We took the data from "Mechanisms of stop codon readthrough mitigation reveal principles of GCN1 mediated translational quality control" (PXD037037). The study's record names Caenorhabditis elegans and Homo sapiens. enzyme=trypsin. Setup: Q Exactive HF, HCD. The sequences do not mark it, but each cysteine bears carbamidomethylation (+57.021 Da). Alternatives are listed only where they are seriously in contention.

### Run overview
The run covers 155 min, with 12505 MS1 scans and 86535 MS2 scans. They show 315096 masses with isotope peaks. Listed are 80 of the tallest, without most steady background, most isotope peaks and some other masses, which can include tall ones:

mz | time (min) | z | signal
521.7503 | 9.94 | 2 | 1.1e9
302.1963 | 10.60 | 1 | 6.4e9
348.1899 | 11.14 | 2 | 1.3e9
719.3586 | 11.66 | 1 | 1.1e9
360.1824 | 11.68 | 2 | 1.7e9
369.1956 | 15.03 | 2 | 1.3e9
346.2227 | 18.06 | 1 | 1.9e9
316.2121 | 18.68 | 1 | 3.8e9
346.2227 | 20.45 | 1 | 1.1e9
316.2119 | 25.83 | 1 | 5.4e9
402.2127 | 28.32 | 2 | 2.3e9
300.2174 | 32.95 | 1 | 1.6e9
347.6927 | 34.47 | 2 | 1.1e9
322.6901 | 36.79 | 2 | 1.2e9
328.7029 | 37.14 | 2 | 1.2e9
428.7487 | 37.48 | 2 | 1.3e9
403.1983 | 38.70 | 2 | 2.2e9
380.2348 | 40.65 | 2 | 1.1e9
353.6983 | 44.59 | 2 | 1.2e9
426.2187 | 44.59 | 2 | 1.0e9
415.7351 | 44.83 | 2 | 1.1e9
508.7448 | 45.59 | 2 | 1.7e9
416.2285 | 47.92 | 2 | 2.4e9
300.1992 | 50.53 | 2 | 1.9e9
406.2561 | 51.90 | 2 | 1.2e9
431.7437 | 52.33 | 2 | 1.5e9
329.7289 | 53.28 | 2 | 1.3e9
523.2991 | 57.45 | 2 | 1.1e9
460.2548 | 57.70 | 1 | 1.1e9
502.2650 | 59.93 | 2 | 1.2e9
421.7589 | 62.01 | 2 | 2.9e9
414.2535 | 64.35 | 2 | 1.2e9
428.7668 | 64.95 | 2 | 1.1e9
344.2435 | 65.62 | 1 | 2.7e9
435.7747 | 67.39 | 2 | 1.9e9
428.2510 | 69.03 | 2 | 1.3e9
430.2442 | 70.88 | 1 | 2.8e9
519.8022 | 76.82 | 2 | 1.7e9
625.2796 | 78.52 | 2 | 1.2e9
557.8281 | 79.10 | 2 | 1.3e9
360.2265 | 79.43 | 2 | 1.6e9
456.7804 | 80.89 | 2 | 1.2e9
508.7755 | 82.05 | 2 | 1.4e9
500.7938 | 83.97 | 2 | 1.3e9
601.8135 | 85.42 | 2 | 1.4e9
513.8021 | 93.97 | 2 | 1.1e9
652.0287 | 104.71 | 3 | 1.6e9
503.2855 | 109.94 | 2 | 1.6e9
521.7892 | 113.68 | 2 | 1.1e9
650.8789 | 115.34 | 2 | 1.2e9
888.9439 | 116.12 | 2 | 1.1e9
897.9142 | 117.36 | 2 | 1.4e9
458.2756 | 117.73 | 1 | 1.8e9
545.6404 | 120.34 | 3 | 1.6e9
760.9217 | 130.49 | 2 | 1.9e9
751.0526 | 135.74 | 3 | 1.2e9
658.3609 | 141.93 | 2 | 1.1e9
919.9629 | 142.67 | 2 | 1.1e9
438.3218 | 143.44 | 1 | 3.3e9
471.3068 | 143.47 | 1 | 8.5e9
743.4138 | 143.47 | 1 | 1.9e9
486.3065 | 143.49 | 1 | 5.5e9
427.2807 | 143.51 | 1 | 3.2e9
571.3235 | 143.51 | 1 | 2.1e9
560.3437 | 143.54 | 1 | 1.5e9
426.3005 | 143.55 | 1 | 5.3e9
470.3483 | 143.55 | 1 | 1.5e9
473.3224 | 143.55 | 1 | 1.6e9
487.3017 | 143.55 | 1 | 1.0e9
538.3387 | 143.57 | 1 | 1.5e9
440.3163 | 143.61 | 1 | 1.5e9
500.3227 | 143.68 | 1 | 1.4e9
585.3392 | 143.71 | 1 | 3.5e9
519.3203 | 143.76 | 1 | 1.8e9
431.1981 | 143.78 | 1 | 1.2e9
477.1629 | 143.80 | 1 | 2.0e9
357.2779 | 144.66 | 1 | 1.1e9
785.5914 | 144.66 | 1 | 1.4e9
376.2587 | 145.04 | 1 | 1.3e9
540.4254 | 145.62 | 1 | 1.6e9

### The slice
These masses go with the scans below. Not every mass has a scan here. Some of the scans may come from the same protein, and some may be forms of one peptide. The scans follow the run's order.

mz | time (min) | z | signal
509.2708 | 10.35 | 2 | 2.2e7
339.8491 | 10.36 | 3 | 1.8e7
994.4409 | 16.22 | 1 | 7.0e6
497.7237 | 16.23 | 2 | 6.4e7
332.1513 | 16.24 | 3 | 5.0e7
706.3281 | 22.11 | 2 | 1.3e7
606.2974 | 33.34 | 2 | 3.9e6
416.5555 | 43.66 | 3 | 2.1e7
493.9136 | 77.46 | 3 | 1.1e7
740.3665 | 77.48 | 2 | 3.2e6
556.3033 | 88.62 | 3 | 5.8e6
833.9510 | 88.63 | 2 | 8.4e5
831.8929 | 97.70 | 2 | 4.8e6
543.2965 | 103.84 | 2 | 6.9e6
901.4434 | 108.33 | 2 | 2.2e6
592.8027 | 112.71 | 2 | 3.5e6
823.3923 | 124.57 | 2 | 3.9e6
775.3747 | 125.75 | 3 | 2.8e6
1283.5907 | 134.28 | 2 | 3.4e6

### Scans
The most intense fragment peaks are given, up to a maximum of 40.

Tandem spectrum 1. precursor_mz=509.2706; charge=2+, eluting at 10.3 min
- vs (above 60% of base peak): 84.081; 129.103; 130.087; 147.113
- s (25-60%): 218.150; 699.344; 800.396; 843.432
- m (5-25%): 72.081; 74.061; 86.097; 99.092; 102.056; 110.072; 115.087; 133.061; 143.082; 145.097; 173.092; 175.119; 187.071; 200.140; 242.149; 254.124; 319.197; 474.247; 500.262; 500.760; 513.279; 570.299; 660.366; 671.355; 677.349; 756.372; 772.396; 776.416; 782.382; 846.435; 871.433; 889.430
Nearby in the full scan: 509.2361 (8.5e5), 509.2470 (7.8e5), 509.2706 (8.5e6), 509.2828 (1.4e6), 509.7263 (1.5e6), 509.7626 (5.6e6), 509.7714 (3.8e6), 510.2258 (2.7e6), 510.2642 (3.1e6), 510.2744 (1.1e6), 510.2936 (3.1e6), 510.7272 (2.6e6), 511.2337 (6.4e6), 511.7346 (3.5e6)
Top hit: NRELGETAK
Assignment confidence: secure
Source protein: Polyadenylate-binding protein (Q17350)
Peak identities: 74.061 [T immonium]; 84.081 [K-NH3 immonium]; 86.097 [L/I immonium]; 102.056 [E immonium]; 129.103 [y1-H2O]; 130.087 [y1-NH3]; 145.097 [int. TA-CO]; 147.113 [y1]; 173.092 [int. TA]; 187.071 [int. GE]; 200.140 [y2-H2O]; 218.150 [y2]; 254.124 [b2-NH3]; 319.197 [y3]; 500.262 [precursor-H2O²⁺]; 500.760 [precursor-NH3²⁺]; 513.279 [b4]; 570.299 [b5]; 699.344 [b6]; 772.396 [a7]; 782.382 [b7-H2O]; 800.396 [b7]; 843.432 [a8]; 871.433 [b8]

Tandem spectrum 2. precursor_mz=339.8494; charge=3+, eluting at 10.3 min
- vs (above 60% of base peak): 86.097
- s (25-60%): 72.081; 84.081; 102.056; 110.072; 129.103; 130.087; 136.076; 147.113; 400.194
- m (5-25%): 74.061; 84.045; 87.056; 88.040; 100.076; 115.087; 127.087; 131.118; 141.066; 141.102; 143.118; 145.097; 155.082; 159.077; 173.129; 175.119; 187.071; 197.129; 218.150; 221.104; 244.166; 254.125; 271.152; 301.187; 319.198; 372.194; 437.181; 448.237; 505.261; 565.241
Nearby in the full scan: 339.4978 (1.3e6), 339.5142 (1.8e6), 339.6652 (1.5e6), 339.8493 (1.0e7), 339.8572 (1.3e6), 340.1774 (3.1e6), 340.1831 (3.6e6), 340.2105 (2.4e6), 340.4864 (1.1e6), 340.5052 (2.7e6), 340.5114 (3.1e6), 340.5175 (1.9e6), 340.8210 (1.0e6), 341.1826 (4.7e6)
Same neutral mass as scan 1, in a different charge state and at about the same time. Shared peaks include that scan's y1, y2 and y3.
Top hit: NRELGETAK
Assignment confidence: secure
Source protein: Polyadenylate-binding protein (Q17350)
Peak identities: 74.061 [y1²⁺]; 84.045 [E-H2O immonium]; 84.081 [K-NH3 immonium]; 86.097 [L/I immonium]; 87.056 [a1]; 102.056 [E immonium]; 129.103 [y1-H2O]; 130.087 [y1-NH3]; 147.113 [y1]; 159.077 [int. GE-CO]; 187.071 [int. GE]; 218.150 [y2]; 254.125 [b2-NH3]; 271.152 [b2]; 301.187 [y3-H2O]; 319.198 [y3]; 400.194 [b3]; 448.237 [y4]; 505.261 [y5]

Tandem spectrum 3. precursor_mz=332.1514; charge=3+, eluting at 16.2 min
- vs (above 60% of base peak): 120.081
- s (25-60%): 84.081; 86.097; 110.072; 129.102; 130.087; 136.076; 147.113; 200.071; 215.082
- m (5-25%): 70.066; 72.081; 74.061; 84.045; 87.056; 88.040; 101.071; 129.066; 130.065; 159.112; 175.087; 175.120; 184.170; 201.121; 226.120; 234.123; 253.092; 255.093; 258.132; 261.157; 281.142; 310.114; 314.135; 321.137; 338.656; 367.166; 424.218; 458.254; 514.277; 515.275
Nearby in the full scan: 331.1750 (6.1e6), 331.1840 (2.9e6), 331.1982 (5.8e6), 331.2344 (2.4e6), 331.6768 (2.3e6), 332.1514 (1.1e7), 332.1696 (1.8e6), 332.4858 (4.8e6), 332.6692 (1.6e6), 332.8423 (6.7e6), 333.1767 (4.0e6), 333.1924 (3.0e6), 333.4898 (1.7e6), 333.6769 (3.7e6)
Top hit: NFGDHYNK
Assignment confidence: secure
Source protein: Polyadenylate-binding protein (Q17350)
Peak identities: 74.061 [y1²⁺]; 84.081 [K-NH3 immonium]; 87.056 [a1]; 88.040 [D immonium]; 110.072 [H immonium]; 120.081 [F immonium]; 129.102 [y1-H2O]; 130.087 [y1-NH3]; 136.076 [Y immonium]; 147.113 [y1]; 234.123 [a2]; 253.092 [int. DH]; 261.157 [y2]; 281.142 [y4²⁺]; 310.114 [int. GDH]; 338.656 [y5²⁺]; 367.166 [y6²⁺]; 424.218 [y3]

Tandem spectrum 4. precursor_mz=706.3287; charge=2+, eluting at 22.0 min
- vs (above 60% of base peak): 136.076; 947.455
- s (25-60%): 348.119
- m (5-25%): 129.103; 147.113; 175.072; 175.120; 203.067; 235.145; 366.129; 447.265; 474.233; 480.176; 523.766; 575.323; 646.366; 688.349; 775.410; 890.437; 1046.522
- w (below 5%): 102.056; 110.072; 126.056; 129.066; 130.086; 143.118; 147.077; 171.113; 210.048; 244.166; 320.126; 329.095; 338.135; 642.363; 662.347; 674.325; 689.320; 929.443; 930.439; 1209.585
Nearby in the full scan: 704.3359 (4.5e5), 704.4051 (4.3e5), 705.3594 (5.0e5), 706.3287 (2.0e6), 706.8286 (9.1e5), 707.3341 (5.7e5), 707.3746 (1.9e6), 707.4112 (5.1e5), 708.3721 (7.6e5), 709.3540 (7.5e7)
Top hit: none found

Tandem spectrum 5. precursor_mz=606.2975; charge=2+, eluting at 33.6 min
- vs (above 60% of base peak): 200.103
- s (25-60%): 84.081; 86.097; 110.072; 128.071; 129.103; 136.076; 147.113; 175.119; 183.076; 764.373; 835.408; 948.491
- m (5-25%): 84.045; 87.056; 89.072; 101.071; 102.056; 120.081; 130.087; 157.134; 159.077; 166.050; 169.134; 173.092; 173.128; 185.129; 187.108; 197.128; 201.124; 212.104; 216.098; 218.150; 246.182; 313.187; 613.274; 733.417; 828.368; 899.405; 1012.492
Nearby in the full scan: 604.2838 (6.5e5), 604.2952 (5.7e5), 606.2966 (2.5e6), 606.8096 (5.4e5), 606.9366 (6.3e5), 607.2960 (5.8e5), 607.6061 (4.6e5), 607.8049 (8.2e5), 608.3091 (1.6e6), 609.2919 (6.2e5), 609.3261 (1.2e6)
Top hit: AQLASQYM(ox)QR
Assignment confidence: secure
Source protein: Polyadenylate-binding protein (Q17350)
Peak identities: 84.045 [Q-NH3 immonium]; 86.097 [L/I immonium]; 101.071 [Q immonium]; 136.076 [Y immonium]; 175.119 [y1]; 183.076 [b2-NH3]; 200.103 [b2]; 313.187 [b3]; 613.274 [y4]; 764.373 [y6-CH4SO]; 828.368 [y6]; 835.408 [y7-CH4SO]; 899.405 [y7]; 948.491 [y8-CH4SO]; 1012.492 [y8]

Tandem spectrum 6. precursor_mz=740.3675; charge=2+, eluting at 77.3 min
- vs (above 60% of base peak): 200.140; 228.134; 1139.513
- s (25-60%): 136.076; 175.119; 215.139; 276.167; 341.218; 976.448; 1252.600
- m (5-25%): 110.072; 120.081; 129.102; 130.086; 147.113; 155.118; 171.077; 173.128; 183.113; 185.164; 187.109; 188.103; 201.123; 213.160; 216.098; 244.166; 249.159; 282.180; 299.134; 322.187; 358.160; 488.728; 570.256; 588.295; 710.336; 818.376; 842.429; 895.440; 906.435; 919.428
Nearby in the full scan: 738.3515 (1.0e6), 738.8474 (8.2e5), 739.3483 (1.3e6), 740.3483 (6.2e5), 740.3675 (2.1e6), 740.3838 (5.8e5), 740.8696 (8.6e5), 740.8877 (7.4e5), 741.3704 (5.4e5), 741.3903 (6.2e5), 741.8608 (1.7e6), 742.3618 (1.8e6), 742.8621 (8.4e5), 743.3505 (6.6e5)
Top hit: NLLYGTTEHEFR
Assignment confidence: secure
Source protein: Carboxylesterase type B domain-containing protein (cest-9.1, Q93254)
Peak identities: 110.072 [H immonium]; 120.081 [F immonium]; 136.076 [Y immonium]; 175.119 [y1]; 200.140 [a2]; 228.134 [b2]; 322.187 [y2]; 341.218 [b3]; 488.728 [y8²⁺]; 570.256 [y9²⁺]; 588.295 [y4]; 818.376 [y6]; 919.428 [y7]; 976.448 [y8]; 1139.513 [y9]; 1252.600 [y10]

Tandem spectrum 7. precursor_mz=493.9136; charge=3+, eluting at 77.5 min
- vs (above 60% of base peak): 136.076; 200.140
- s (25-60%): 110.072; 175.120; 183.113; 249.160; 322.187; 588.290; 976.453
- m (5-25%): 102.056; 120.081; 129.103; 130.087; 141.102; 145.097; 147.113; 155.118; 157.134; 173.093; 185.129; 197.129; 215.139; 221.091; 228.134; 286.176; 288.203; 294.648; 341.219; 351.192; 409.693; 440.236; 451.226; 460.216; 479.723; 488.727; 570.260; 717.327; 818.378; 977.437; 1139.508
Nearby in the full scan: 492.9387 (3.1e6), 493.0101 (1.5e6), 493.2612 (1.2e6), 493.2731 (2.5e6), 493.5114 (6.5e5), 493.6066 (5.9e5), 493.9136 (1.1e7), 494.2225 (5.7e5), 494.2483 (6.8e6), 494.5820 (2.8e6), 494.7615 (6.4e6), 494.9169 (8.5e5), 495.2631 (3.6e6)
Same neutral mass as scan 6, at another charge and at about the same time. The peaks in common include scan 6's y1, y2, y4, y6, y8, y8²⁺, y9 and y9²⁺.
Top hit: NLLYGTTEHEFR
Assignment confidence: secure
Source protein: Carboxylesterase type B domain-containing protein (cest-9.1, Q93254)
Peak identities: 102.056 [E immonium]; 110.072 [H immonium]; 120.081 [F immonium]; 136.076 [Y immonium]; 175.120 [y1]; 200.140 [a2]; 221.091 [int. YG]; 228.134 [b2]; 294.648 [y4²⁺]; 322.187 [y2]; 341.219 [b3]; 409.693 [y6²⁺]; 451.226 [y3]; 460.216 [y7²⁺]; 479.723 [y8-H2O²⁺]; 488.727 [y8²⁺]; 570.260 [y9²⁺]; 588.290 [y4]; 717.327 [y5]; 818.378 [y6]; 976.453 [y8]; 1139.508 [y9]

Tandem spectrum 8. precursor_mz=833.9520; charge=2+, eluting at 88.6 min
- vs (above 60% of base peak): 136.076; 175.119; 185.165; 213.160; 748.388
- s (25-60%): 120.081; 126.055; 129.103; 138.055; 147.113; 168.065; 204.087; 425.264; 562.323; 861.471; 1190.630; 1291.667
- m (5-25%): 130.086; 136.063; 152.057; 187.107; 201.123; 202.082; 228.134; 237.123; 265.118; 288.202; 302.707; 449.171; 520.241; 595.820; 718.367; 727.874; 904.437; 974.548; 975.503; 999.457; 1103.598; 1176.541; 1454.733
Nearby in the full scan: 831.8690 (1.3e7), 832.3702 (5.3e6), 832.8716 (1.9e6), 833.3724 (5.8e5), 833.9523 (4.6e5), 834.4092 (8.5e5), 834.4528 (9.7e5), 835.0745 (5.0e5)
Top hit: VLYTSELLGEHHIR
Assignment confidence: secure
Source protein: UBX domain-containing protein 6 (ubxn-6, Q8WTJ4)
Peak identities: 136.076 [Y immonium]; 175.119 [y1]; 185.165 [a2]; 213.160 [b2]; 237.123 [int. YT-CO]; 265.118 [int. YT]; 288.202 [y2]; 425.264 [y3]; 562.323 [y4]; 595.820 [y10²⁺]; 727.874 [y12²⁺]; 748.388 [y6]; 861.471 [y7]; 974.548 [y8]; 1103.598 [y9]; 1190.630 [y10]; 1291.667 [y11]; 1454.733 [y12]

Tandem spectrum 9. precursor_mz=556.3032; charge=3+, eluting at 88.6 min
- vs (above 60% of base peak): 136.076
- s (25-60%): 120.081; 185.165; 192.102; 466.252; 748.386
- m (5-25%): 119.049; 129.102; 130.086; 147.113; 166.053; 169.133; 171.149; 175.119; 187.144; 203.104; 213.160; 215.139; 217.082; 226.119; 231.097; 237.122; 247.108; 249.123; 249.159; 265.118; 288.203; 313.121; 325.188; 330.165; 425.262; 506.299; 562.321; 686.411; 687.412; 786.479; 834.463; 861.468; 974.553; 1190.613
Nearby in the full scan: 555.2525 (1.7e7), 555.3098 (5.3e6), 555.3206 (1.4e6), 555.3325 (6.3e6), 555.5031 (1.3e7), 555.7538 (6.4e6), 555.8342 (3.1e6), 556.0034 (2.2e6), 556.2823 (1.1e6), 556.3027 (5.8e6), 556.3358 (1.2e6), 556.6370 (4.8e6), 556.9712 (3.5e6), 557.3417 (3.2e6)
The same neutral mass as scan 8, at another charge and at about the same time. The peaks in common include scan 8's b2, y1, y2, y3, y4, y6, y7 and y8.
Top hit: VLYTSELLGEHHIR
Assignment confidence: secure
Source protein: UBX domain-containing protein 6 (ubxn-6, Q8WTJ4)
Peak identities: 136.076 [Y immonium]; 175.119 [y1]; 185.165 [a2]; 213.160 [b2]; 217.082 [int. SE]; 237.122 [int. YT-CO]; 247.108 [int. YT-H2O]; 265.118 [int. YT]; 288.203 [y2]; 330.165 [int. SEL]; 425.262 [y3]; 562.321 [y4]; 748.386 [y6]; 861.468 [y7]; 974.553 [y8]

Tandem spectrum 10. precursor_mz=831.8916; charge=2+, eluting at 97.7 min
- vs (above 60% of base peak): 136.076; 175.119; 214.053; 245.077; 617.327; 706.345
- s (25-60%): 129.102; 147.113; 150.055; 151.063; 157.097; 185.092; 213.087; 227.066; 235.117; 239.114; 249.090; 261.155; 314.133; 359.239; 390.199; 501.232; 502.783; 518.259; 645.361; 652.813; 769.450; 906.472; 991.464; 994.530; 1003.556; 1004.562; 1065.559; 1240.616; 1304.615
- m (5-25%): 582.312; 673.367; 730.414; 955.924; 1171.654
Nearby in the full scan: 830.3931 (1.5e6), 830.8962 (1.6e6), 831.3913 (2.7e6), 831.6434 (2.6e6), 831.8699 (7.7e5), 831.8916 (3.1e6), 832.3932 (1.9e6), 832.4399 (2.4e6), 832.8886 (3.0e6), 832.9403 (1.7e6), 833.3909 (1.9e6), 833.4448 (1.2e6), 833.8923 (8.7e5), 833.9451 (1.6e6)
Top hit: EDLPDTEDGM(ox)AILAR selected as M+1
Assignment confidence: favoured
Source protein: V-type proton ATPase 21 kDa proteolipid subunit c'' (vha-4, G5EDB8), if the peptide is right
Peak identities: 175.119 [y1]; 227.066 [b2-H2O]; 245.077 [b2]; 359.239 [y3]; 652.813 [y12²⁺]; 673.367 [y6-NH3]; 1240.616 [y12-CH4SO]; 1304.615 [y12]

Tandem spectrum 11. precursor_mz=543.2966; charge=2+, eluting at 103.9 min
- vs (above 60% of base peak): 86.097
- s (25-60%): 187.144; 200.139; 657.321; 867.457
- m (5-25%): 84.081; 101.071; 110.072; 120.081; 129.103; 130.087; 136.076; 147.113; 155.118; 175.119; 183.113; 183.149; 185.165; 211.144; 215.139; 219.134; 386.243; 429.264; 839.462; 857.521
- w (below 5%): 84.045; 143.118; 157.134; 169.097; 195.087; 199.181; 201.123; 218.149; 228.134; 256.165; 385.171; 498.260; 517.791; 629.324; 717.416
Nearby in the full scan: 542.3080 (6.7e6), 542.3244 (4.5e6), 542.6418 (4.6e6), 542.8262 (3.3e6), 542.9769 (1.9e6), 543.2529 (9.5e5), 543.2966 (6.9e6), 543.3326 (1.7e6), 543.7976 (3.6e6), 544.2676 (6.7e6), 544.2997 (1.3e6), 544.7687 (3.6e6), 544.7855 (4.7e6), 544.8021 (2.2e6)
Top hit: REEELPLLS
Assignment confidence: uncertain
Runners-up: LSLNIDPDAK, outside chance
More than one peptide fits the precursor and some of the fragments.
Source protein: Carboxylesterase type B domain-containing protein (cest-9.1, Q93254), if the peptide is right
Peak identities for the first candidate: 84.045 [E-H2O immonium]; 86.097 [L/I immonium]; 201.123 [y2-H2O]; 219.134 [y2]; 429.264 [y4]; 629.324 [a5]; 657.321 [b5]; 839.462 [a7]; 867.457 [b7]

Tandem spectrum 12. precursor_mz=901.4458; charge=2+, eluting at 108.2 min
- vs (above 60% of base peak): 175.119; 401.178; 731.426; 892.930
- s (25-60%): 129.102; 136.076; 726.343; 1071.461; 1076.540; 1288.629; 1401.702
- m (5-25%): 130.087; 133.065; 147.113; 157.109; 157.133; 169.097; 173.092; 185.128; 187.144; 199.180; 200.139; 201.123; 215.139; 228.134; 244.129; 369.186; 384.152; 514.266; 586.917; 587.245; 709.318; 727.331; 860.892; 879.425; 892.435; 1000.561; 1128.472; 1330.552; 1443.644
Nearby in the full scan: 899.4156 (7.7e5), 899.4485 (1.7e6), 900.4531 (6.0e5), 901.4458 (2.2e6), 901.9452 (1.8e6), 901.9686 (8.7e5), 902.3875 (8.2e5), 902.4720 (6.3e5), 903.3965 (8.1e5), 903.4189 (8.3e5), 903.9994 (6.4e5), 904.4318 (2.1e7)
Top hit: REDLPDTEDGMAILAR
Assignment confidence: secure
Source protein: V-type proton ATPase 21 kDa proteolipid subunit c'' (vha-4, G5EDB8)
Peak identities: 157.109 [y1-H2O]; 157.133 [int. AI-CO]; 175.119 [y1]; 185.128 [int. AI]; 384.152 [b3-NH3]; 401.178 [b3]; 514.266 [b4]; 709.318 [b6-NH3]; 726.343 [b6]; 731.426 [y7]; 892.435 [precursor-H2O²⁺]; 892.930 [precursor-NH3²⁺]; 1071.461 [b9]; 1076.540 [y10]; 1128.472 [b10]; 1288.629 [y12]; 1330.552 [b12]; 1401.702 [y13]; 1443.644 [b13]

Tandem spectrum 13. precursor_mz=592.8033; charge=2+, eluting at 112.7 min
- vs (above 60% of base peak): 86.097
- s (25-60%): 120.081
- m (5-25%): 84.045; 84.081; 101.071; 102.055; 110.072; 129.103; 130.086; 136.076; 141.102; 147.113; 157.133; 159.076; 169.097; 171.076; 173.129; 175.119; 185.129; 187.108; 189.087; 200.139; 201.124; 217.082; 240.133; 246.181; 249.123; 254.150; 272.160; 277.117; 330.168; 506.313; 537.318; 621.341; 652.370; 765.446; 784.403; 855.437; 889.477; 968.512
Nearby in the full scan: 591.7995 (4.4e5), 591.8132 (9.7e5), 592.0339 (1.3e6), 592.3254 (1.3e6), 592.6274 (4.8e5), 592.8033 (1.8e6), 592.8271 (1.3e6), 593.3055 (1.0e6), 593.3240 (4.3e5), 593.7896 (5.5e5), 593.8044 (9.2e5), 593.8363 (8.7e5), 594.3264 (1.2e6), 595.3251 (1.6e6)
Top hit: TDIAYDAFIR
Assignment confidence: secure
Source protein: Translation initiation factor eIF2B subunit epsilon (eif-2bepsilon, Q18994)
Peak identities: 86.097 [L/I immonium]; 120.081 [F immonium]; 136.076 [Y immonium]; 157.133 [int. IA-CO]; 175.119 [y1]; 185.129 [int. IA]; 189.087 [a2]; 217.082 [b2]; 330.168 [b3]; 506.313 [y4]; 621.341 [y5]; 784.403 [y6]; 855.437 [y7]; 968.512 [y8]

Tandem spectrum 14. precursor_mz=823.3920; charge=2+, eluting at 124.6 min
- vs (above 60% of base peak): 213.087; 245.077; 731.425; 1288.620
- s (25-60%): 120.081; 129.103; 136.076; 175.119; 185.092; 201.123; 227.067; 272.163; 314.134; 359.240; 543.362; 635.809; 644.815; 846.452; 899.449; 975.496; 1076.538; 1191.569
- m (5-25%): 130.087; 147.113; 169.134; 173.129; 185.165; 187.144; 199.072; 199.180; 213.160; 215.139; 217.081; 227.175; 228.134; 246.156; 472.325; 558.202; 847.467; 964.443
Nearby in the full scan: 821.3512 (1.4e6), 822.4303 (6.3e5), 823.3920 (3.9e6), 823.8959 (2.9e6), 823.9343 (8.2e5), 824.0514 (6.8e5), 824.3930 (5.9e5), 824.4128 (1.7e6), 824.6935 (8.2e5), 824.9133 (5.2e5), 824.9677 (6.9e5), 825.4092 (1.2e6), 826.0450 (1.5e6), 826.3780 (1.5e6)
Compared with scan 12, the neutral mass is about 156.11 Da lighter. The peaks in common include that scan's y1, y7, y10 and y12. Shifted by that mass: that scan's b3 to 245.077 (b2 here).
Top hit: EDLPDTEDGMAILAR
Assignment confidence: secure
Source protein: V-type proton ATPase 21 kDa proteolipid subunit c'' (vha-4, G5EDB8)
Peak identities: 175.119 [y1]; 185.092 [int. PD-CO]; 199.180 [int. IL-CO]; 213.087 [int. PD]; 217.081 [a2]; 227.067 [b2-H2O]; 227.175 [int. IL]; 245.077 [b2]; 246.156 [y2]; 314.134 [int. PDT]; 359.240 [y3]; 472.325 [y4]; 543.362 [y5]; 558.202 [int. PDTED]; 635.809 [y12-H2O²⁺]; 644.815 [y12²⁺]; 731.425 [y7]; 846.452 [y8]; 975.496 [y9]; 1076.538 [y10]; 1191.569 [y11]; 1288.620 [y12]

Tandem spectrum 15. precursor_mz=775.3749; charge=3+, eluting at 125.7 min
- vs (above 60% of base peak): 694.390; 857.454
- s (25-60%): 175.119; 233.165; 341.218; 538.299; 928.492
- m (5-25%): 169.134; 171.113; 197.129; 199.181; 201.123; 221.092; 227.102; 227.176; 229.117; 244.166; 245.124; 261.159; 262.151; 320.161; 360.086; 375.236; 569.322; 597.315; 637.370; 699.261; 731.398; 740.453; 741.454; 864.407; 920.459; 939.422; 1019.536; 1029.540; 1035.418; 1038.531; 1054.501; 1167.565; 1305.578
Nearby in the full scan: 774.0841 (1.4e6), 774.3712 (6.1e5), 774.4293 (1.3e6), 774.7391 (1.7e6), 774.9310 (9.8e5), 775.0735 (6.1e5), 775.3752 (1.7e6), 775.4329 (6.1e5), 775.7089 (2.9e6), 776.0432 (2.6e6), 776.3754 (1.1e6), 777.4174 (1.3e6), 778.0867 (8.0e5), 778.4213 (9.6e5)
Top hit: no reliable match

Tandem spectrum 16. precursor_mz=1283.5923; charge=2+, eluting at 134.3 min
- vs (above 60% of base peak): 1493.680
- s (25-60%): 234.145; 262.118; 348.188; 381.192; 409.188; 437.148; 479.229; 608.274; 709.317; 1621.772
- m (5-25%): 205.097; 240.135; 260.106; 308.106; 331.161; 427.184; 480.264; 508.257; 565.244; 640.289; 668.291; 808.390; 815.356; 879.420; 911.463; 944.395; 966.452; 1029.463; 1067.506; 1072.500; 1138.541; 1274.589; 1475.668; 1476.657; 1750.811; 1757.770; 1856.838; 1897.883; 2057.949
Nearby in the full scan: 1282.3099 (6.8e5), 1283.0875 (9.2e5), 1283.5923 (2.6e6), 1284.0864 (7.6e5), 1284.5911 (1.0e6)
Top hit: GFGFVCFEKPEEATSAVTEMNSK selected as M+1
Assignment confidence: secure
Source protein: Polyadenylate-binding protein (Q17350)
Peak identities: 205.097 [b2]; 234.145 [y2]; 260.106 [int. VC]; 262.118 [b3]; 308.106 [int. CF]; 331.161 [y3-NH3]; 348.188 [y3]; 381.192 [a4]; 409.188 [b4]; 427.184 [int. PEEA]; 437.148 [int. CFE]; 479.229 [y4]; 480.264 [a5]; 508.257 [b5]; 565.244 [int. CFEK]; 608.274 [y5]; 640.289 [a6]; 668.291 [b6]; 709.317 [y6]; 808.390 [y7]; 815.356 [b7]; 879.420 [y8]; 944.395 [b8]; 966.452 [y9]; 1029.463 [y18²⁺]; 1067.506 [y10]; 1072.500 [b9]; 1138.541 [y11]; 1274.589 [precursor-NH3²⁺]; 1475.668 [y14-H2O]; 1476.657 [y14-NH3]; 1493.680 [y14]; 1621.772 [y15]; 1750.811 [y16]; 1757.770 [b16]; 1856.838 [b17]; 1897.883 [y17]

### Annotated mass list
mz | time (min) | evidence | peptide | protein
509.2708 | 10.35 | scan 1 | NRELGETAK | Polyadenylate-binding protein (Q17350)
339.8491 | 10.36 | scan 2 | NRELGETAK | Polyadenylate-binding protein (Q17350)
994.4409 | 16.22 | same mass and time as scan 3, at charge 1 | NFGDHYNK | Polyadenylate-binding protein (Q17350)
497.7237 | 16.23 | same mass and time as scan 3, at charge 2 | NFGDHYNK | Polyadenylate-binding protein (Q17350)
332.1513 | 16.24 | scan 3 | NFGDHYNK | Polyadenylate-binding protein (Q17350)
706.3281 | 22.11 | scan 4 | no label | -
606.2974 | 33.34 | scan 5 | AQLASQYM(ox)QR | Polyadenylate-binding protein (Q17350)
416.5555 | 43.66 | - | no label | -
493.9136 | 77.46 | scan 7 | NLLYGTTEHEFR | cest-9.1
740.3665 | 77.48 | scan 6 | NLLYGTTEHEFR | cest-9.1
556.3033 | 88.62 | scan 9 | VLYTSELLGEHHIR | ubxn-6
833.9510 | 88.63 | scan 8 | VLYTSELLGEHHIR | ubxn-6
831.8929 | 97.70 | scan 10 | EDLPDTEDGM(ox)AILAR selected as M+1 (uncertain) | vha-4, if the peptide is right
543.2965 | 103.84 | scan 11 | REEELPLLS (uncertain) | cest-9.1, if the peptide is right
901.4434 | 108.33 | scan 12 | REDLPDTEDGMAILAR | vha-4
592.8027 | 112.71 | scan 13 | TDIAYDAFIR | eif-2bepsilon
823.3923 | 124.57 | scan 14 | EDLPDTEDGMAILAR | vha-4
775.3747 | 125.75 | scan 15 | no label | -
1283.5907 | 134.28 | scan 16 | GFGFVCFEKPEEATSAVTEMNSK selected as M+1 | Polyadenylate-binding protein (Q17350)

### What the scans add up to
- Scans 1, 2, 3, 5 and 16: 4 peptides of Polyadenylate-binding protein (Q17350). These scans cover residues 202-210, 219-226, 358-380 and 400-409 of its 646 residues.
- Scans 12 and 14: 2 peptides of V-type proton ATPase 21 kDa proteolipid subunit c'' (vha-4, G5EDB8). These scans cover residues 122-137 of its 214 residues. Scan 10 may belong here too.